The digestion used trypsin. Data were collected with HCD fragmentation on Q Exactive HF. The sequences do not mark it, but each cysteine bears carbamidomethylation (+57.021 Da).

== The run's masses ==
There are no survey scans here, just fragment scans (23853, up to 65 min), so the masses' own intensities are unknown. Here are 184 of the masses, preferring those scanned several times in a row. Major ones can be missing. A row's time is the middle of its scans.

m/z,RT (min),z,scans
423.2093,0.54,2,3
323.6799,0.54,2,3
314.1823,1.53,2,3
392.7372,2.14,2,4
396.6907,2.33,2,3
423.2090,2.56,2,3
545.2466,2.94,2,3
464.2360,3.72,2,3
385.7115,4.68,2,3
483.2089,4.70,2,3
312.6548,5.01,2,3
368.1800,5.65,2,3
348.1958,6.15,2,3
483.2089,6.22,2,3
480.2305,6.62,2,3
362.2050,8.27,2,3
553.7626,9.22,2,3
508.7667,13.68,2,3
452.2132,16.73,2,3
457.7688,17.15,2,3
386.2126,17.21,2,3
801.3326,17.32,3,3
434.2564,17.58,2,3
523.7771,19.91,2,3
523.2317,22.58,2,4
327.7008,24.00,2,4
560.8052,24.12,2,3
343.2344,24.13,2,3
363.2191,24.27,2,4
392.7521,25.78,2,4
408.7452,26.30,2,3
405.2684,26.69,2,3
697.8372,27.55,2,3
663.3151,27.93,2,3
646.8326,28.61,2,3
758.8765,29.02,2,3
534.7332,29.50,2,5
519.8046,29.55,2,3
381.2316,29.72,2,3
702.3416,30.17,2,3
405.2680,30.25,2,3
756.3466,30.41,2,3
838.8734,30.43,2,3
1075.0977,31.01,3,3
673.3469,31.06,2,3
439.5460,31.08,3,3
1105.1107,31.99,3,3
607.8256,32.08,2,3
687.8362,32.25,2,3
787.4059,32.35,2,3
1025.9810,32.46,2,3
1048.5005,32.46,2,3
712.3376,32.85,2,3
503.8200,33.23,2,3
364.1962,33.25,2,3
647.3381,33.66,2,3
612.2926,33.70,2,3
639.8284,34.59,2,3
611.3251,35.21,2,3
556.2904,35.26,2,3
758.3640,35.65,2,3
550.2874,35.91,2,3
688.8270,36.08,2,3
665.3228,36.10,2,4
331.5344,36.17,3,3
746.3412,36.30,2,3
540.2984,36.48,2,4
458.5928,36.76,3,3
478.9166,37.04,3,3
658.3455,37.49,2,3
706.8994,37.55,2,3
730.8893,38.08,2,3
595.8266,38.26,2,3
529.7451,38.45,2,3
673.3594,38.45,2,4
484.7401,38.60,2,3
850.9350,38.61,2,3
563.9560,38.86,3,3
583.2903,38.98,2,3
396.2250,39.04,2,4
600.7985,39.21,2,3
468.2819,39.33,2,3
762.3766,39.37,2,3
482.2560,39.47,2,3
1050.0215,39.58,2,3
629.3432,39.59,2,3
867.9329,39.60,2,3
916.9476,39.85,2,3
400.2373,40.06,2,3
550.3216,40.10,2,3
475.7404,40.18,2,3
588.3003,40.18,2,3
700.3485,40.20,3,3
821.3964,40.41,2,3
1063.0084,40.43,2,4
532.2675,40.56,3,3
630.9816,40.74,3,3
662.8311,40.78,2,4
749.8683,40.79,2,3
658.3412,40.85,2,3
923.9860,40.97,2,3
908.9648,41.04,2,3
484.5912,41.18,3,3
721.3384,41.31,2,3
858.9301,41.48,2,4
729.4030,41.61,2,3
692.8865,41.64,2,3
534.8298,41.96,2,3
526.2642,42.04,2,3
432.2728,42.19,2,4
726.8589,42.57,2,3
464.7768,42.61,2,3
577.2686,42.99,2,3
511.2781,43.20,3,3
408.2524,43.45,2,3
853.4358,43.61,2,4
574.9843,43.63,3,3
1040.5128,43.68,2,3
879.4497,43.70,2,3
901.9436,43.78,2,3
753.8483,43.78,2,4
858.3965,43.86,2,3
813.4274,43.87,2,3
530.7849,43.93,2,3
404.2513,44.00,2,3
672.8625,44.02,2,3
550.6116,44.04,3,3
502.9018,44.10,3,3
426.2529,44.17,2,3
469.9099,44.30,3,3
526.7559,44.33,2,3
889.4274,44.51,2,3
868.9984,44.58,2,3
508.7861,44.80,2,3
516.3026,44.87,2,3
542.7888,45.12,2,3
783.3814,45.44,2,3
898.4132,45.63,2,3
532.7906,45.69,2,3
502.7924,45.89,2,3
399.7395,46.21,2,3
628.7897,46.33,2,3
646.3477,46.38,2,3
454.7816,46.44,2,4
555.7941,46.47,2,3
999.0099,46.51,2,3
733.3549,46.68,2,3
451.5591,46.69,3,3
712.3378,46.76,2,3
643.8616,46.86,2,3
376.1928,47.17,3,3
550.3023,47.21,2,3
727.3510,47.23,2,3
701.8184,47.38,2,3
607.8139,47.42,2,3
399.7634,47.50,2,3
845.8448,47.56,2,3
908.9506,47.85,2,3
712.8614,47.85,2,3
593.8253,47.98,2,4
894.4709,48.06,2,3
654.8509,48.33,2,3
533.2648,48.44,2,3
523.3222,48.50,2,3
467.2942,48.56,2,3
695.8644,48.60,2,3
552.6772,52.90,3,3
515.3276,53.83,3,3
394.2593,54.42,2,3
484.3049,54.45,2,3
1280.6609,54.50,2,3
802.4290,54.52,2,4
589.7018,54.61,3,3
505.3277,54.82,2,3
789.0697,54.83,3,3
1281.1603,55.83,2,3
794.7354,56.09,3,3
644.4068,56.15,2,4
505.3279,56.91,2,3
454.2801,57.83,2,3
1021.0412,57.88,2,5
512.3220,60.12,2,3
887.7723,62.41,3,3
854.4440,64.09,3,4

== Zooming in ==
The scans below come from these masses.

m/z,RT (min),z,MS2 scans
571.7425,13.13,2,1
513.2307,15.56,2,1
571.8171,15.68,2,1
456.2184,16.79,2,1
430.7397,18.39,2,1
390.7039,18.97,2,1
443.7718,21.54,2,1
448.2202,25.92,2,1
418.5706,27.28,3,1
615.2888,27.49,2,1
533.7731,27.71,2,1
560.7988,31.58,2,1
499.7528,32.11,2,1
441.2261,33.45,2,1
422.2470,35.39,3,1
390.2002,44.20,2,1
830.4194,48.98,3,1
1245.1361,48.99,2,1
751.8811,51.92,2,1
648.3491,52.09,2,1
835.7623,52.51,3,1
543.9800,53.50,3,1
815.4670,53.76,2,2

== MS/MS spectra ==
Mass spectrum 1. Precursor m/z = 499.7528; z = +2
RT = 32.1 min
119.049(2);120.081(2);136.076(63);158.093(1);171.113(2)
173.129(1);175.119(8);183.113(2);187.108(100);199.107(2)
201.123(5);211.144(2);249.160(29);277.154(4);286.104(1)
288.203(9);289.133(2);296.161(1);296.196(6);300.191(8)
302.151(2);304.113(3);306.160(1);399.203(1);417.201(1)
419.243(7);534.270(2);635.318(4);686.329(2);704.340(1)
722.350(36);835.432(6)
Best candidate: YLSTDLMR - confident, 99%
Annotated peaks: imm Y at 136.08, y1-NH3 at 158.09, int. LS-CO at 173.13, y1 at 175.12, int. LS-H2O at 183.11, int. LS at 201.12, a2 at 249.16, b2 at 277.15, int. STD-H2O at 286.10, y2-NH3 at 289.13, int. STD at 304.11, y2 at 306.16, int. LSTD at 417.20, y3 at 419.24, y4 at 534.27, y5 at 635.32, y6-H2O at 704.34, y6 at 722.35, y7 at 835.43

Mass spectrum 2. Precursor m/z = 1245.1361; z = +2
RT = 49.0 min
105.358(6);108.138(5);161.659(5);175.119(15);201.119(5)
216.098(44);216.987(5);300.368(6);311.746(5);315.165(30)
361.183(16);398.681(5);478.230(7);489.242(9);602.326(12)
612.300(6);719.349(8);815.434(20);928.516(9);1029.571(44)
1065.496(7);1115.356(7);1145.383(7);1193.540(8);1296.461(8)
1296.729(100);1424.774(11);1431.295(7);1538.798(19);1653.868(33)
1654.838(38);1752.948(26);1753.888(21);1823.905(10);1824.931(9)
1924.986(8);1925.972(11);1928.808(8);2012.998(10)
Best candidate: SQVYSTAVDNQPAVTINVLQGER - confident, 99%
Annotated peaks: y1 at 175.12, b2 at 216.10, b3 at 315.17, y3 at 361.18, b4 at 478.23, y4 at 489.24, y5 at 602.33, b7-H2O at 719.35, y7 at 815.43, y8 at 928.52, y9 at 1029.57, b10 at 1065.50, b11 at 1193.54, y12 at 1296.73, y13 at 1424.77, y14 at 1538.80, y15 at 1653.87, y16 at 1752.95, y18 at 1924.99

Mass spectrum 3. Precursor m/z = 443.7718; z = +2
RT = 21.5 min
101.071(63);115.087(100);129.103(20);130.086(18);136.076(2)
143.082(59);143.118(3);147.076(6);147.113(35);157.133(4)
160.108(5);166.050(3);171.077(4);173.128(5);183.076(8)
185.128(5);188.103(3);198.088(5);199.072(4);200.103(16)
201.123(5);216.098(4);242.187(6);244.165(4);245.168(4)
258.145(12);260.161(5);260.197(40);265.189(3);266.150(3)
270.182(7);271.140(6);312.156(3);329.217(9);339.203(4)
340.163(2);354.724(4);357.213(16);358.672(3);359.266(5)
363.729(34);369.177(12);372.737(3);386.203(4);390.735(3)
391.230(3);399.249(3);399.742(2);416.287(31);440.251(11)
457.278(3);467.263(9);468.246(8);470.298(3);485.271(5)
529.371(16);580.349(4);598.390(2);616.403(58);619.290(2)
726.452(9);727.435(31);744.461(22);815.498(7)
Best candidate: AAQSLGVIK - confident, 99%
Annotated peaks: imm Q at 101.07, a2 at 115.09, y1-H2O at 129.10, y1-NH3 at 130.09, b2 at 143.08, y1 at 147.11, int. SL-CO at 173.13, int. QS-CO at 188.10, int. QS-H2O at 198.09, int. AQ at 200.10, int. SL at 201.12, int. QS at 216.10, y2-H2O at 242.19, int. SLG at 258.15, y2 at 260.20, y5^2+ at 265.19, int. LGV at 270.18, b3 at 271.14, b4-H2O at 340.16, int. SLGV at 357.21, y3 at 359.27, y7-H2O^2+ at 363.73, y7^2+ at 372.74, int. QSLG at 386.20, y8-H2O^2+ at 399.25, y8-NH3^2+ at 399.74, y4 at 416.29, y5 at 529.37, y6-H2O at 598.39, y6 at 616.40, y7-H2O at 726.45, y7-NH3 at 727.44, y7 at 744.46, y8 at 815.50

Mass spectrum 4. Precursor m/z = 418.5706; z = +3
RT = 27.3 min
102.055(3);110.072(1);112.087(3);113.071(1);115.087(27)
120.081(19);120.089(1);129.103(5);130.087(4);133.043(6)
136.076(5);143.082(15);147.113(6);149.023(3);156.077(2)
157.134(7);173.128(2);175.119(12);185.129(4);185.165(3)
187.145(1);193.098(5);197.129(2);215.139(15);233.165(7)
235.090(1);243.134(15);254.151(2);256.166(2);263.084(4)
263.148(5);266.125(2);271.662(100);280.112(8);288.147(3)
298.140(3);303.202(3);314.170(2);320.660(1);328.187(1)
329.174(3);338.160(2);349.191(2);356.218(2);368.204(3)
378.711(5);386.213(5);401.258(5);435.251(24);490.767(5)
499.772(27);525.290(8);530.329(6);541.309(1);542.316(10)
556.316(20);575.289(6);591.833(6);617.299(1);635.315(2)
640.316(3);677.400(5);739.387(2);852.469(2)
Best candidate: AALELVDPNRR - confident, 99%
Annotated peaks: imm E at 102.06, imm R-NH3 at 112.09, a2 at 115.09, b2 at 143.08, int. AL-CO at 157.13, y1 at 175.12, int. AL at 185.13, int. LE-CO at 215.14, int. LE at 243.13, b3 at 256.17, y4-NH3^2+ at 263.15, y4^2+ at 271.66, int. ALE at 314.17, y5-NH3^2+ at 320.66, int. LVD at 328.19, y5^2+ at 329.17, int. LEL at 356.22, int. PNR at 368.20, y6^2+ at 378.71, y7^2+ at 435.25, y8-H2O^2+ at 490.77, y8^2+ at 499.77, y4-NH3 at 525.29, y4 at 542.32, y9^2+ at 556.32, y10^2+ at 591.83, y5-NH3 at 640.32, y6-NH3 at 739.39, y7-NH3 at 852.47

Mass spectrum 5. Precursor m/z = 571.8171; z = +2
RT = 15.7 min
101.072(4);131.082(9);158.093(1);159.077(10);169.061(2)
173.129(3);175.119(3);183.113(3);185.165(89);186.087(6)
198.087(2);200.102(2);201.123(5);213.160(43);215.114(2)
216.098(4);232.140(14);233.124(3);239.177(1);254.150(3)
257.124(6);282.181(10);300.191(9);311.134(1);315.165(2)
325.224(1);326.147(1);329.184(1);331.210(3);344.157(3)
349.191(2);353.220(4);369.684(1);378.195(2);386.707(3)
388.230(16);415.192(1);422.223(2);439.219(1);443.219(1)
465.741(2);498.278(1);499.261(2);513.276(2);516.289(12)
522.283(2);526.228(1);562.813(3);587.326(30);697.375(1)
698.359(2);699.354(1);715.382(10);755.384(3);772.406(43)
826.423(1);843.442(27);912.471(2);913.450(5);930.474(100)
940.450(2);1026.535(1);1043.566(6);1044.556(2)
Best candidate: VLSAGQAQGVGR - confident, 99%
Annotated peaks: imm Q at 101.07, int. SA-CO at 131.08, y1-NH3 at 158.09, int. SA at 159.08, int. LS-CO at 173.13, y1 at 175.12, int. LS-H2O at 183.11, a2 at 185.17, int. GQ at 186.09, int. SAG-H2O at 198.09, int. QA at 200.10, int. LS at 201.12, b2 at 213.16, y2-NH3 at 215.11, int. SAG at 216.10, y2 at 232.14, int. AGQ at 257.12, b3-H2O at 282.18, b3 at 300.19, int. LSAG at 329.18, y3 at 331.21, int. SAGQ at 344.16, b4-H2O at 353.22, y8-NH3^2+ at 378.20, y8^2+ at 386.71, y4 at 388.23, y9^2+ at 422.22, y10^2+ at 465.74, y5-NH3 at 499.26, y11-H2O^2+ at 513.28, y5 at 516.29, y11^2+ at 522.28, precursor-H2O^2+ at 562.81, y6 at 587.33, y7-NH3 at 698.36, y7 at 715.38, y8-NH3 at 755.38, y8 at 772.41, y9-NH3 at 826.42, y9 at 843.44, y10-H2O at 912.47, y10-NH3 at 913.45, y10 at 930.47, y11-NH3 at 1026.54, y11 at 1043.57

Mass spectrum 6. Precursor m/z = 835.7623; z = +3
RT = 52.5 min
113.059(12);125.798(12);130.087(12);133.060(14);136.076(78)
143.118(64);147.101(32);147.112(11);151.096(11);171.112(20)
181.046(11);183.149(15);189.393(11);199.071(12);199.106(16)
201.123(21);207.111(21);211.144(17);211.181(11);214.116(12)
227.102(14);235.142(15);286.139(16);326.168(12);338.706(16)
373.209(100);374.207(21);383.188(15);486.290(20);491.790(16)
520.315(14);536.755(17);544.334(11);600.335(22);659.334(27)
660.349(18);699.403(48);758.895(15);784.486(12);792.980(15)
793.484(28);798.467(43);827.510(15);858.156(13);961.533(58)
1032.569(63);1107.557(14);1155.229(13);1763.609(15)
Best candidate: GIDPLYAEDIADTVAYVVNLPEK - confident, 99%
Annotated peaks: y1-NH3 at 130.09, imm Y at 136.08, a2 at 143.12, y1 at 147.11, b2 at 171.11, int. PL-CO at 183.15, int. PE-CO at 199.11, int. TV at 201.12, int. PL at 211.14, int. VN at 214.12, int. PE at 227.10, b3 at 286.14, int. IDP at 326.17, y3 at 373.21, int. PLY at 374.21, b4 at 383.19, y4 at 486.29, y5 at 600.34, b6 at 659.33, y6 at 699.40, y7 at 798.47, y8 at 961.53, y9 at 1032.57

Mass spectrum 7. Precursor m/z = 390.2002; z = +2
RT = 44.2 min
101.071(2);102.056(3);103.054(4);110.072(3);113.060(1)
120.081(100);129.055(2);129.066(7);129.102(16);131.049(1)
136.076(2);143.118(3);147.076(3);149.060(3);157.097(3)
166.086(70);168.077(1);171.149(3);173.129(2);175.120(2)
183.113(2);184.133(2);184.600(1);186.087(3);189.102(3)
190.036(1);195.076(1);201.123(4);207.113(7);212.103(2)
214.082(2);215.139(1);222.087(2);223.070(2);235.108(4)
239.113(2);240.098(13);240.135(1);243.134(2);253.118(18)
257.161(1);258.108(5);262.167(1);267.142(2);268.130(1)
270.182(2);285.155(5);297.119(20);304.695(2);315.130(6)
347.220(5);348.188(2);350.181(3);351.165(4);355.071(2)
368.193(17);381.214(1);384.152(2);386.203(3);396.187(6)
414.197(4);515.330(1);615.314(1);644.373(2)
Best candidate: EQGVLSF - fairly confident, 95%
Annotated peaks: imm Q at 101.07, a1 at 102.06, imm F at 120.08, int. GV-CO at 129.10, int. GV at 157.10, y1 at 166.09, int. LS-CO at 173.13, int. LS-H2O at 183.11, int. QG at 186.09, int. LS at 201.12, y2-H2O at 235.11, b2-H2O at 240.10, y2 at 253.12, b2 at 258.11, int. GVL at 270.18, int. QGV at 285.16, b3-H2O at 297.12, b3 at 315.13, y3-H2O at 348.19, a4 at 386.20, b4-H2O at 396.19, b4 at 414.20

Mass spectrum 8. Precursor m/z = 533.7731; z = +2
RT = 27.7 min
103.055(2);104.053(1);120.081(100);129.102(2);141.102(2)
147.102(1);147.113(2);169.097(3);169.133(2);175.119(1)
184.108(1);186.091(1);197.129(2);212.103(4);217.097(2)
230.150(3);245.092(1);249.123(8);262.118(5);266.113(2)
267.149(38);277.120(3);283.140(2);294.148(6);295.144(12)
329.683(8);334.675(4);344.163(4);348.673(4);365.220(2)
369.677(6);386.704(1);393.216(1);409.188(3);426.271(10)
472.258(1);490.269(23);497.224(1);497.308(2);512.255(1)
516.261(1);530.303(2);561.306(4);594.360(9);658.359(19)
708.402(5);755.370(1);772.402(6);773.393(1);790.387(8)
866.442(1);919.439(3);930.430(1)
Best candidate: FFNPAPVM(+15.99)K - confident, 99%
Annotated peaks: imm M at 104.05, imm F at 120.08, y1-H2O at 129.10, int. PA-CO at 141.10, y1 at 147.11, int. PA at 169.10, int. PV-CO at 169.13, int. NP-CO at 184.11, int. PV at 197.13, int. NP at 212.10, y2-CH4SO at 230.15, int. FN at 262.12, a2 at 267.15, y2-NH3 at 277.12, int. NPA at 283.14, y2 at 294.15, b2 at 295.14, y6^2+ at 329.68, int. PVM(+15.99) at 344.16, int. PAPV at 365.22, y7^2+ at 386.70, y3 at 393.22, b3 at 409.19, y4-CH4SO at 426.27, y4-H2O at 472.26, y4 at 490.27, y5-CH4SO at 497.31, int. PAPVM(+15.99) at 512.26, y5 at 561.31, y6-CH4SO at 594.36, y6 at 658.36, y7-CH4SO at 708.40, y7-NH3 at 755.37, y7 at 772.40, b7 at 773.39

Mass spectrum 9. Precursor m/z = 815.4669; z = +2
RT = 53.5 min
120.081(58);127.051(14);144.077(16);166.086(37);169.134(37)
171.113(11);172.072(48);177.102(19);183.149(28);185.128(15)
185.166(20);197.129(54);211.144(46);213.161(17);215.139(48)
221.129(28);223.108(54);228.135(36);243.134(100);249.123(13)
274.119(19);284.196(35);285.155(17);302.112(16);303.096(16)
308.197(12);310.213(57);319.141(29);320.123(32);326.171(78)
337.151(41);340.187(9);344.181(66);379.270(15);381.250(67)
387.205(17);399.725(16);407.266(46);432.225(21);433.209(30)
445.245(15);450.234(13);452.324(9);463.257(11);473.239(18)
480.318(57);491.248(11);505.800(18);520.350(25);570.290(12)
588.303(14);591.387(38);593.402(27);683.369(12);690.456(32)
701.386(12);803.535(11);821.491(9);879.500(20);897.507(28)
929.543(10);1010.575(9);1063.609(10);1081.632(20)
Best candidate: IETFPLPVIAVINGF - confident, 99%
Annotated peaks: imm F at 120.08, int. NG-CO at 144.08, y1 at 166.09, int. PV-CO at 169.13, int. AV at 171.11, int. NG at 172.07, int. PL-CO at 183.15, int. IA at 185.13, int. VI-CO at 185.17, int. PV at 197.13, int. PL at 211.14, int. VI at 213.16, a2 at 215.14, int. TF-CO at 221.13, y2 at 223.11, int. IN at 228.14, b2 at 243.13, int. TF at 249.12, int. VIA at 284.20, int. ING at 285.16, int. PLP at 308.20, int. LPV at 310.21, y3-H2O at 319.14, y3-NH3 at 320.12, b3-H2O at 326.17, y3 at 337.15, b3 at 344.18, int. PVIA at 381.25, int. PLPV at 407.27, y4-H2O at 432.23, y4-NH3 at 433.21, y4 at 450.23, a4 at 463.26, b4-H2O at 473.24, int. PVIAV at 480.32, b4 at 491.25, int. PLPVI at 520.35, b5-H2O at 570.29, b5 at 588.30, int. PLPVIA at 591.39, int. PVIAVI at 593.40, b6 at 701.39, b8-H2O at 879.50, b8 at 897.51, y9 at 929.54, b10-H2O at 1063.61, b10 at 1081.63

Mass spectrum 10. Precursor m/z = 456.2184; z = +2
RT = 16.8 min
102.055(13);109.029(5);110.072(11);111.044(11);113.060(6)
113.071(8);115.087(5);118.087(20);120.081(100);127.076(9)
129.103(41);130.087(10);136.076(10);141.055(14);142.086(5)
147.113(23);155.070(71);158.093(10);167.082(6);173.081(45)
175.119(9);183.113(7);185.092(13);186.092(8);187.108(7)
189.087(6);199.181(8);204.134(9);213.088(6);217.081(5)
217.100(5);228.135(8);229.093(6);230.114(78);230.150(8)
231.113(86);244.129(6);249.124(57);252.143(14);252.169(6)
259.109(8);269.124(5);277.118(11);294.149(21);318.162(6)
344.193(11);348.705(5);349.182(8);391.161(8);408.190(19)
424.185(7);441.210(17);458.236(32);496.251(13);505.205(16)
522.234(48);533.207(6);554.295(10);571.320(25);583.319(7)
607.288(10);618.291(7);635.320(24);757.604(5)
Best candidate: EFLNNM(+15.99)K - confident, 99%
Annotated peaks: a1 at 102.06, imm F at 120.08, y1-H2O at 129.10, y1-NH3 at 130.09, y1 at 147.11, y2-CH4SO at 230.15, a2 at 249.12, b2-H2O at 259.11, b2 at 277.12, y2 at 294.15, y5^2+ at 318.16, y3-CH4SO at 344.19, y3-NH3 at 391.16, y3 at 408.19, y4-CH4SO at 458.24, y4-NH3 at 505.21, y4 at 522.23, y5-CH4SO at 571.32, b5 at 618.29, y5 at 635.32

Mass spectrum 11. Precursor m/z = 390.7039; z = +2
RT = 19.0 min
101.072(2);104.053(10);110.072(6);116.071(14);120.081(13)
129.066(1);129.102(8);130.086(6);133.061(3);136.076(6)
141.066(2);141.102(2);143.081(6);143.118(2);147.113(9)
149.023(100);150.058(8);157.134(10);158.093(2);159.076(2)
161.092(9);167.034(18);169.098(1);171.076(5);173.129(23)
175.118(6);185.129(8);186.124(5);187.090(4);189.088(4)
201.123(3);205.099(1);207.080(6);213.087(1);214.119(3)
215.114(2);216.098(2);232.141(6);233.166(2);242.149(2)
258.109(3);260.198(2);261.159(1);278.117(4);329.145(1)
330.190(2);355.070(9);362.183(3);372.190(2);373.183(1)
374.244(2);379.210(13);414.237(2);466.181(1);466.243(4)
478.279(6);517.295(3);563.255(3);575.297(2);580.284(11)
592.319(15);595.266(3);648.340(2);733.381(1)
Best candidate: STNVFGR - confident, 99%
Annotated peaks: imm F at 120.08, y1-NH3 at 158.09, a2 at 161.09, b2-H2O at 171.08, y1 at 175.12, b2 at 189.09, y2-NH3 at 215.11, y2 at 232.14, y3-NH3 at 362.18, y3 at 379.21, y4 at 478.28, y5-NH3 at 575.30, y5 at 592.32

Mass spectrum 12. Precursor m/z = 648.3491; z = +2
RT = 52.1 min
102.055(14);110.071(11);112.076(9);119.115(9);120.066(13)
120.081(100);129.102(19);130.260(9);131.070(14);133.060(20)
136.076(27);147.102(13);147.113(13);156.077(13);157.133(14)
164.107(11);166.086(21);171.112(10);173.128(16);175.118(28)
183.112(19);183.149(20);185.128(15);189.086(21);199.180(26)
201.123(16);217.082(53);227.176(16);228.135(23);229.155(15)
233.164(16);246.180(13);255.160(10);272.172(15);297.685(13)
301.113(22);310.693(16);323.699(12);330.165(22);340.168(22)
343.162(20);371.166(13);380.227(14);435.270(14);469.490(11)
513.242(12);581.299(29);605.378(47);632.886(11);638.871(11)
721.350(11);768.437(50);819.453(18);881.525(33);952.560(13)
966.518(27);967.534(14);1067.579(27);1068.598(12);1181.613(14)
Best candidate: TDIFSLEMLVK - confident, 98%
Annotated peaks: imm E at 102.06, imm F at 120.08, y1-H2O at 129.10, y1 at 147.11, a2 at 189.09, b2 at 217.08, y2-NH3 at 229.16, y2 at 246.18, b3 at 330.17, y7 at 819.45, y8 at 966.52

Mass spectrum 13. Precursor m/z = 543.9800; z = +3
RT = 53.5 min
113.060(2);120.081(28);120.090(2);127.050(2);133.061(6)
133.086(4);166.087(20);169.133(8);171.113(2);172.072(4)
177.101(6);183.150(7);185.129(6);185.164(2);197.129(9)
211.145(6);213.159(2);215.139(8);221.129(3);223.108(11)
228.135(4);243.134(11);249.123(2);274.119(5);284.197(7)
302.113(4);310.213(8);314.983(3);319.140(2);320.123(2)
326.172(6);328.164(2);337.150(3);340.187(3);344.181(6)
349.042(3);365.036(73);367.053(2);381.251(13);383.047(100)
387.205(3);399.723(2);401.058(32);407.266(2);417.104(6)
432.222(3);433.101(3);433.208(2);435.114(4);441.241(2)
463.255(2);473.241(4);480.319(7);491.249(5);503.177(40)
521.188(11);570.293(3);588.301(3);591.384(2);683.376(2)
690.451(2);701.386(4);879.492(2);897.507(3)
Same neutral mass as scan 9, in a different charge state and at about the same time. Shared peaks include that scan's b3, b4, b5, b6, b8, y1, y2 and y3.
Best candidate: IETFPLPVIAVINGF - confident, 99%
Annotated peaks: imm F at 120.08, y1 at 166.09, a2 at 215.14, y2 at 223.11, b2 at 243.13, int. VIA at 284.20, int. LPV at 310.21, y3-H2O at 319.14, y3-NH3 at 320.12, b3-H2O at 326.17, y3 at 337.15, b3 at 344.18, int. PVIA at 381.25, int. PLPV at 407.27, y4-H2O at 432.22, y4-NH3 at 433.21, a4 at 463.26, b4-H2O at 473.24, int. PVIAV at 480.32, b4 at 491.25, b5-H2O at 570.29, b5 at 588.30, int. PLPVIA at 591.38, b6-H2O at 683.38, b6 at 701.39, b8-H2O at 879.49, b8 at 897.51

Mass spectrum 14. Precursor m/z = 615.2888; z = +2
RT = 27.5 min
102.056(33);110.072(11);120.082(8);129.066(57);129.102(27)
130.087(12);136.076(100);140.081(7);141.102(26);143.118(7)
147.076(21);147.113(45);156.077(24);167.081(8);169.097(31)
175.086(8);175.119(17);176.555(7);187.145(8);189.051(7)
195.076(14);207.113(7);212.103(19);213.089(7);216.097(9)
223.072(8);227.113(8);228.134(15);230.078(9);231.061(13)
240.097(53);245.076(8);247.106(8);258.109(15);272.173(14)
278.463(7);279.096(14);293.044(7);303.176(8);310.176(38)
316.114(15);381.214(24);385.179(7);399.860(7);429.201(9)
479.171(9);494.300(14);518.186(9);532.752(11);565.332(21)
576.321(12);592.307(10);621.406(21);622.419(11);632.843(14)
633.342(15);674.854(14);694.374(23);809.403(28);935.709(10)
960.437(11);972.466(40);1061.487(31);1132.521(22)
Best candidate: EQYDEALAYK - confident, 99%
Annotated peaks: a1 at 102.06, y1-H2O at 129.10, y1-NH3 at 130.09, imm Y at 136.08, y1 at 147.11, b2-H2O at 240.10, int. DE at 245.08, b2 at 258.11, int. YD at 279.10, y2 at 310.18, int. DEA at 316.11, y3 at 381.21, int. DEAL at 429.20, y4 at 494.30, b4-H2O at 518.19, y5 at 565.33, y6 at 694.37, y7 at 809.40, y8 at 972.47

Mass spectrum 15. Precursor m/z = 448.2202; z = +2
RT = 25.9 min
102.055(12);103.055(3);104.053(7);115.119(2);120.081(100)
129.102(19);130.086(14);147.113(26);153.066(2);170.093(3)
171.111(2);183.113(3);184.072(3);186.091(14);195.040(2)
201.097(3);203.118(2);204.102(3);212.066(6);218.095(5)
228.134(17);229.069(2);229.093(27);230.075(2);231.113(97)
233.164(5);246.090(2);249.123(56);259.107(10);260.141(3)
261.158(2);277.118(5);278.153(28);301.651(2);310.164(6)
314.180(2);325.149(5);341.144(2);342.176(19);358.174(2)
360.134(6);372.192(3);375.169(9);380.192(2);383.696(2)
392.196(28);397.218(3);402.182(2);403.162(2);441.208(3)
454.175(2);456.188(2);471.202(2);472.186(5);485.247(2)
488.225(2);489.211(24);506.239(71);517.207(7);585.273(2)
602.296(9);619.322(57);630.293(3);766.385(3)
Relative to scan 10, the neutral mass is about 16.00 Da lighter. The peaks in common include scan 10's b2 and y1. Moved by the same mass, divided by the ion's charge: that scan's y2 to 278.15, y3 to 392.20, y4 to 506.24, y5 to 619.32, y5^2+ to 310.16.
Best candidate: EFLNNMK - confident, 99%
Annotated peaks: a1 at 102.06, imm M at 104.05, imm F at 120.08, y1-H2O at 129.10, y1-NH3 at 130.09, y1 at 147.11, int. NN-CO at 201.10, int. NM-CO at 218.10, int. LN at 228.13, int. NN at 229.09, int. FL-CO at 233.16, int. NM at 246.09, a2 at 249.12, b2-H2O at 259.11, y2-H2O at 260.14, int. FL at 261.16, b2 at 277.12, y2 at 278.15, y5-NH3^2+ at 301.65, y5^2+ at 310.16, int. LNN at 342.18, int. NNM at 360.13, b3-H2O at 372.19, y3-NH3 at 375.17, y6^2+ at 383.70, y3 at 392.20, y4-H2O at 488.23, y4-NH3 at 489.21, y4 at 506.24, y5-NH3 at 602.30, y5 at 619.32, y6 at 766.39

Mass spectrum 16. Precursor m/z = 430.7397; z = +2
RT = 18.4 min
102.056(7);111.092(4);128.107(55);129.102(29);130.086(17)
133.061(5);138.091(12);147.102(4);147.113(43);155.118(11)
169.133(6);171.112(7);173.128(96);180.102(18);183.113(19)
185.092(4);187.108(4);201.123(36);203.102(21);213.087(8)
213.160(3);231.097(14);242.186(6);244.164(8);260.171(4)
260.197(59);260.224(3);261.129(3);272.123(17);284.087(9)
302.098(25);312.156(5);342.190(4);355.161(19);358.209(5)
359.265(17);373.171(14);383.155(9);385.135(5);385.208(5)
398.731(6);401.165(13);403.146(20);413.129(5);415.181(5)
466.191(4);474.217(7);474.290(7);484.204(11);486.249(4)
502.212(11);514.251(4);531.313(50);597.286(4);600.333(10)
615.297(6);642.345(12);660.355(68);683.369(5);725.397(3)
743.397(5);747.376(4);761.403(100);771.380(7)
Best candidate: VTEGDVLK - confident, 99%
Annotated peaks: imm E at 102.06, y1-H2O at 129.10, y1-NH3 at 130.09, y1 at 147.11, a2 at 173.13, b2-H2O at 183.11, b2 at 201.12, int. TE-CO at 203.10, int. TE-H2O at 213.09, int. VL at 213.16, int. TE at 231.10, y2-H2O at 242.19, y2 at 260.20, int. GDV at 272.12, int. EGD-H2O at 284.09, int. EGD at 302.10, b3-H2O at 312.16, y3 at 359.27, int. GDVL at 385.21, int. EGDV at 401.17, int. TEGD at 403.15, a5 at 474.22, y4 at 474.29, b5-H2O at 484.20, b5 at 502.21, y5 at 531.31, y6-H2O at 642.35, y6 at 660.36, y7-H2O at 743.40, y7 at 761.40

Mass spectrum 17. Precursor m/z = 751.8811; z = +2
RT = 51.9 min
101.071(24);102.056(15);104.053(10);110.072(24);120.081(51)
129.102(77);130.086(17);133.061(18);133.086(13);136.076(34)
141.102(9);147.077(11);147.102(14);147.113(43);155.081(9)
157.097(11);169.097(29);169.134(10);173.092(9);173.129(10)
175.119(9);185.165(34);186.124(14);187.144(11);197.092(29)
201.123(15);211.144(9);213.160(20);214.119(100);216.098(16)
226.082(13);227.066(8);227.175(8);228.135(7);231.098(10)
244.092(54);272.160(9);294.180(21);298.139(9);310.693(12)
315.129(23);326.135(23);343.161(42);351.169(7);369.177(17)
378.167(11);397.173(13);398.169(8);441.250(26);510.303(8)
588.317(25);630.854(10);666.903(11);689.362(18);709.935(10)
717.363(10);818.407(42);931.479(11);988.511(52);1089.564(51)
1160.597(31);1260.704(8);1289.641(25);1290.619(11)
Best candidate: VNEATGITEFFFK - confident, 99%
Annotated peaks: imm E at 102.06, imm F at 120.08, y1-H2O at 129.10, y1-NH3 at 130.09, y1 at 147.11, int. AT-H2O at 155.08, int. AT at 173.09, a2 at 186.12, b2-NH3 at 197.09, b2 at 214.12, int. NE-CO at 216.10, int. NE-H2O at 226.08, int. TE at 231.10, int. NE at 244.09, int. TGI at 272.16, y2 at 294.18, int. NEA at 315.13, b3-NH3 at 326.14, b3 at 343.16, int. TEF at 378.17, b4-NH3 at 397.17, y3 at 441.25, y4 at 588.32, y5 at 717.36, y6 at 818.41, y8 at 988.51, y9 at 1089.56, y10 at 1160.60, y11 at 1289.64

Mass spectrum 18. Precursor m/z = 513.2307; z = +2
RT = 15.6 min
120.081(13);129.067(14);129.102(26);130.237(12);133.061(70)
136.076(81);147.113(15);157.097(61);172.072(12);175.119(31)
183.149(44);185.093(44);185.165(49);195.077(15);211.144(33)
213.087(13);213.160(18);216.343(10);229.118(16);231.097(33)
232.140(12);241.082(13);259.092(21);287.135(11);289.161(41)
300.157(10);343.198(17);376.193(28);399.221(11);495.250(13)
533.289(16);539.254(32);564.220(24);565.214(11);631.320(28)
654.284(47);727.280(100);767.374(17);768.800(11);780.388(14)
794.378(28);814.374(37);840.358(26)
Best candidate: EEIDYSNR - confident, 99%
Annotated peaks: imm Y at 136.08, y1 at 175.12, a2 at 231.10, b2-H2O at 241.08, b2 at 259.09, y2 at 289.16, y3 at 376.19, y4 at 539.25, y5 at 654.28, y6 at 767.37

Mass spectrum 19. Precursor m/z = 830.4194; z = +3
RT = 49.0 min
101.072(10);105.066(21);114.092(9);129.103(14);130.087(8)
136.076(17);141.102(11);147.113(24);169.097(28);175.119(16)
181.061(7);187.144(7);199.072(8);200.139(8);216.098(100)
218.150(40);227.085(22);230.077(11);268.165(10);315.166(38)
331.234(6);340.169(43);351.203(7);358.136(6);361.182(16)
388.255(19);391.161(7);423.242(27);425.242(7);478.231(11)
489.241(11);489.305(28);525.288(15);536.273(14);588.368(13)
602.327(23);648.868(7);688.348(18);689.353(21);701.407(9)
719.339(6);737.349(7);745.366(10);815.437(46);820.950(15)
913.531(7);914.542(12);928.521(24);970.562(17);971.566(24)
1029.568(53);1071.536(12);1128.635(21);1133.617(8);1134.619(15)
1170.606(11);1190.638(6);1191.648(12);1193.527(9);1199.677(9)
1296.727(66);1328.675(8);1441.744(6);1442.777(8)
The same neutral mass as scan 2, in a different charge state and at about the same time. The peaks in common include scan 2's y1, y3, y4, y5, y7, y8, y9 and y12.
Best candidate: SQVYSTAVDNQPAVTINVLQGER - fairly confident, 90%
Annotated peaks: imm Q at 101.07, imm Y at 136.08, int. PA-CO at 141.10, int. PA at 169.10, y1 at 175.12, b2-NH3 at 199.07, b2 at 216.10, int. DN at 230.08, int. PAV at 268.17, b3 at 315.17, y6^2+ at 351.20, int. DNQ at 358.14, y3 at 361.18, b4 at 478.23, y4 at 489.24, y5 at 602.33, y12^2+ at 648.87, b7-H2O at 719.34, b7 at 737.35, y7 at 815.44, y8 at 928.52, y9 at 1029.57, y10 at 1128.64, y11 at 1199.68, y12 at 1296.73

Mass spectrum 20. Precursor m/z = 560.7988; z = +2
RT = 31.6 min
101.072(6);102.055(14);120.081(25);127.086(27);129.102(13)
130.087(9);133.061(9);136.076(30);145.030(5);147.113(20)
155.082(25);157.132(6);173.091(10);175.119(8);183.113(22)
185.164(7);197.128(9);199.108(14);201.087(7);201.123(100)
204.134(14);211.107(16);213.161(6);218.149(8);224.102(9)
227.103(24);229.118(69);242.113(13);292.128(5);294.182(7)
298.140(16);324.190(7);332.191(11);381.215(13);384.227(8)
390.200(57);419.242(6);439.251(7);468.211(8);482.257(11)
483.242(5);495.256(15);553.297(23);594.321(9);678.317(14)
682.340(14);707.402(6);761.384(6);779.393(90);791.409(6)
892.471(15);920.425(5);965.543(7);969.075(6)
Best candidate: EVLPEATSFK - confident, 99%
Annotated peaks: a1 at 102.06, imm F at 120.08, y1-H2O at 129.10, y1-NH3 at 130.09, y1 at 147.11, int. AT at 173.09, int. VL-CO at 185.16, int. PE-CO at 199.11, int. EA at 201.09, a2 at 201.12, b2-H2O at 211.11, int. VL at 213.16, int. PE at 227.10, b2 at 229.12, y2 at 294.18, int. PEA at 298.14, b3-H2O at 324.19, y3 at 381.22, y7^2+ at 390.20, b4 at 439.25, y4 at 482.26, y5 at 553.30, y6 at 682.34, y7-H2O at 761.38, y7 at 779.39, y8 at 892.47
Probable second peptide in the scan: GPSGLLVYQGK, charge 2, m/z 559.81; its peaks: b2 at 155.08, y2 at 204.13, b3 at 242.11, y3 at 332.19, y4 at 495.26, y5 at 594.32

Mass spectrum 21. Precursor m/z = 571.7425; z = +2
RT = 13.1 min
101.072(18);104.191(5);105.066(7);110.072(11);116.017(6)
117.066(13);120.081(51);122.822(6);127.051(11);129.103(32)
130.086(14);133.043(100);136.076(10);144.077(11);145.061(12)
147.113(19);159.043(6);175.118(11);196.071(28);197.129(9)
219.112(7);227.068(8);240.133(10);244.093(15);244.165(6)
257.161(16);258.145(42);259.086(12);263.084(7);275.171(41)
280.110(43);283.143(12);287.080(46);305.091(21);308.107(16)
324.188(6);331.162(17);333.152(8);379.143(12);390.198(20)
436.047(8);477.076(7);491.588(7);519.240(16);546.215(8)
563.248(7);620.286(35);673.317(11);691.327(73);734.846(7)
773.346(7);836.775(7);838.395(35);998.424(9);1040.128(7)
Best candidate: GSCFATEDQK - confident, 99%
Annotated peaks: imm Q at 101.07, a2 at 117.07, imm F at 120.08, b2-H2O at 127.05, y1-H2O at 129.10, y1-NH3 at 130.09, imm C(cam) at 133.04, b2 at 145.06, y1 at 147.11, int. FA at 219.11, int. DQ at 244.09, y2-H2O at 257.16, y2-NH3 at 258.15, y2 at 275.17, int. CF-CO at 280.11, b3-H2O at 287.08, b3 at 305.09, int. CF at 308.11, int. CFA at 379.14, y3 at 390.20, y4 at 519.24, y5 at 620.29, y6-H2O at 673.32, y6 at 691.33, y7 at 838.40, y8 at 998.42

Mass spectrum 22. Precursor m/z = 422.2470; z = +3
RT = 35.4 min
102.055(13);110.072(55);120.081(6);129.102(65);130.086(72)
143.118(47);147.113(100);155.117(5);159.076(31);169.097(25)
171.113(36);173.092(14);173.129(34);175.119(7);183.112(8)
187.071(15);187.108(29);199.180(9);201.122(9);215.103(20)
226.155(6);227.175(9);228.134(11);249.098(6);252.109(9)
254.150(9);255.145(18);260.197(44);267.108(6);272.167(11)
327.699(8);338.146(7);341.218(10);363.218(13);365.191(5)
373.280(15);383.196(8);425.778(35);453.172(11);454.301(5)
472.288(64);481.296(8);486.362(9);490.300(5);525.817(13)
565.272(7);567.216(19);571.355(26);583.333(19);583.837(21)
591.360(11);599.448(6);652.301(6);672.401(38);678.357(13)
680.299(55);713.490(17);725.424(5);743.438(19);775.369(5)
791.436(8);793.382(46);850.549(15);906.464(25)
Best candidate: VDAEHNLLLIK - confident, 99%
Annotated peaks: imm E at 102.06, imm H at 110.07, y1-H2O at 129.10, y1-NH3 at 130.09, y1 at 147.11, a2 at 187.11, b2 at 215.10, y2 at 260.20, int. AEH at 338.15, int. NLL at 341.22, int. HNL at 365.19, y3 at 373.28, y7^2+ at 425.78, int. DAEH at 453.17, int. NLLL at 454.30, y8-H2O^2+ at 481.30, y4 at 486.36, y8^2+ at 490.30, y9^2+ at 525.82, y10^2+ at 583.33, y10^2+ isotope at 583.84, y5 at 599.45, y6 at 713.49, y7 at 850.55
Probable second peptide in the scan: VATVSLPR, charge 2, m/z 421.76; its peaks: b2 at 171.11, y1 at 175.12, y4 at 472.29, y5 at 571.36, y6 at 672.40, y7 at 743.44

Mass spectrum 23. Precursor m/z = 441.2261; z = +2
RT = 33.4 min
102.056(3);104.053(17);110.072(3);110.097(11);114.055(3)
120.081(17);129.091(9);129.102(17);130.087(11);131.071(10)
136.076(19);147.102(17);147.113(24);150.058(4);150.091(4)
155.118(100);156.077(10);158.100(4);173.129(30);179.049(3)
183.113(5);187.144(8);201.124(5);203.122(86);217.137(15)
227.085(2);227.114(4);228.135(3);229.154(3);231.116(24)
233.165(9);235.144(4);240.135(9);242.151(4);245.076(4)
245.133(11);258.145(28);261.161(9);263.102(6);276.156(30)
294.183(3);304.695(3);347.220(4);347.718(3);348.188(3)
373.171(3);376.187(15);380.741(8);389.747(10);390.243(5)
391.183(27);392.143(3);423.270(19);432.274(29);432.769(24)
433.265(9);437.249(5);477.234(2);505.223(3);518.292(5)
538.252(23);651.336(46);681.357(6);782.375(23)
Best candidate: VMLFDEK - confident, 99%
Annotated peaks: imm E at 102.06, imm M at 104.05, imm F at 120.08, y1-H2O at 129.10, y1-NH3 at 130.09, y1 at 147.11, a2 at 203.12, int. ML-CO at 217.14, b2 at 231.12, int. LF-CO at 233.17, int. DE at 245.08, int. ML at 245.13, y2-H2O at 258.15, int. LF at 261.16, int. FD at 263.10, y2 at 276.16, y3-H2O at 373.17, int. LFD at 376.19, y3 at 391.18, int. FDE at 392.14, y4 at 538.25, y5 at 651.34, y6 at 782.38

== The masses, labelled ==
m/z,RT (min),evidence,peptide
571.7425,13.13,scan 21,GSCFATEDQK
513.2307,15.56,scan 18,EEIDYSNR
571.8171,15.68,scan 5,VLSAGQAQGVGR
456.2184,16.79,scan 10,EFLNNM(+15.99)K
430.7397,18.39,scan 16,VTEGDVLK
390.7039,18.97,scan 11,STNVFGR
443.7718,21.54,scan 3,AAQSLGVIK
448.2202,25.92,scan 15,EFLNNMK
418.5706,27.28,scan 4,AALELVDPNRR
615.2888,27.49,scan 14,EQYDEALAYK
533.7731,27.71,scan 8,FFNPAPVM(+15.99)K
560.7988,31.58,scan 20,EVLPEATSFK
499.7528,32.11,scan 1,YLSTDLMR
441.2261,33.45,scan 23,VMLFDEK
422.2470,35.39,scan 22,VDAEHNLLLIK
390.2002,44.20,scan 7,EQGVLSF
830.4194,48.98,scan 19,SQVYSTAVDNQPAVTINVLQGER
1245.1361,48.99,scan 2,SQVYSTAVDNQPAVTINVLQGER
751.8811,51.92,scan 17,VNEATGITEFFFK
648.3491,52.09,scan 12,TDIFSLEMLVK
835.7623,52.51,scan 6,GIDPLYAEDIADTVAYVVNLPEK
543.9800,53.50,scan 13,IETFPLPVIAVINGF
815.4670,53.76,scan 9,IETFPLPVIAVINGF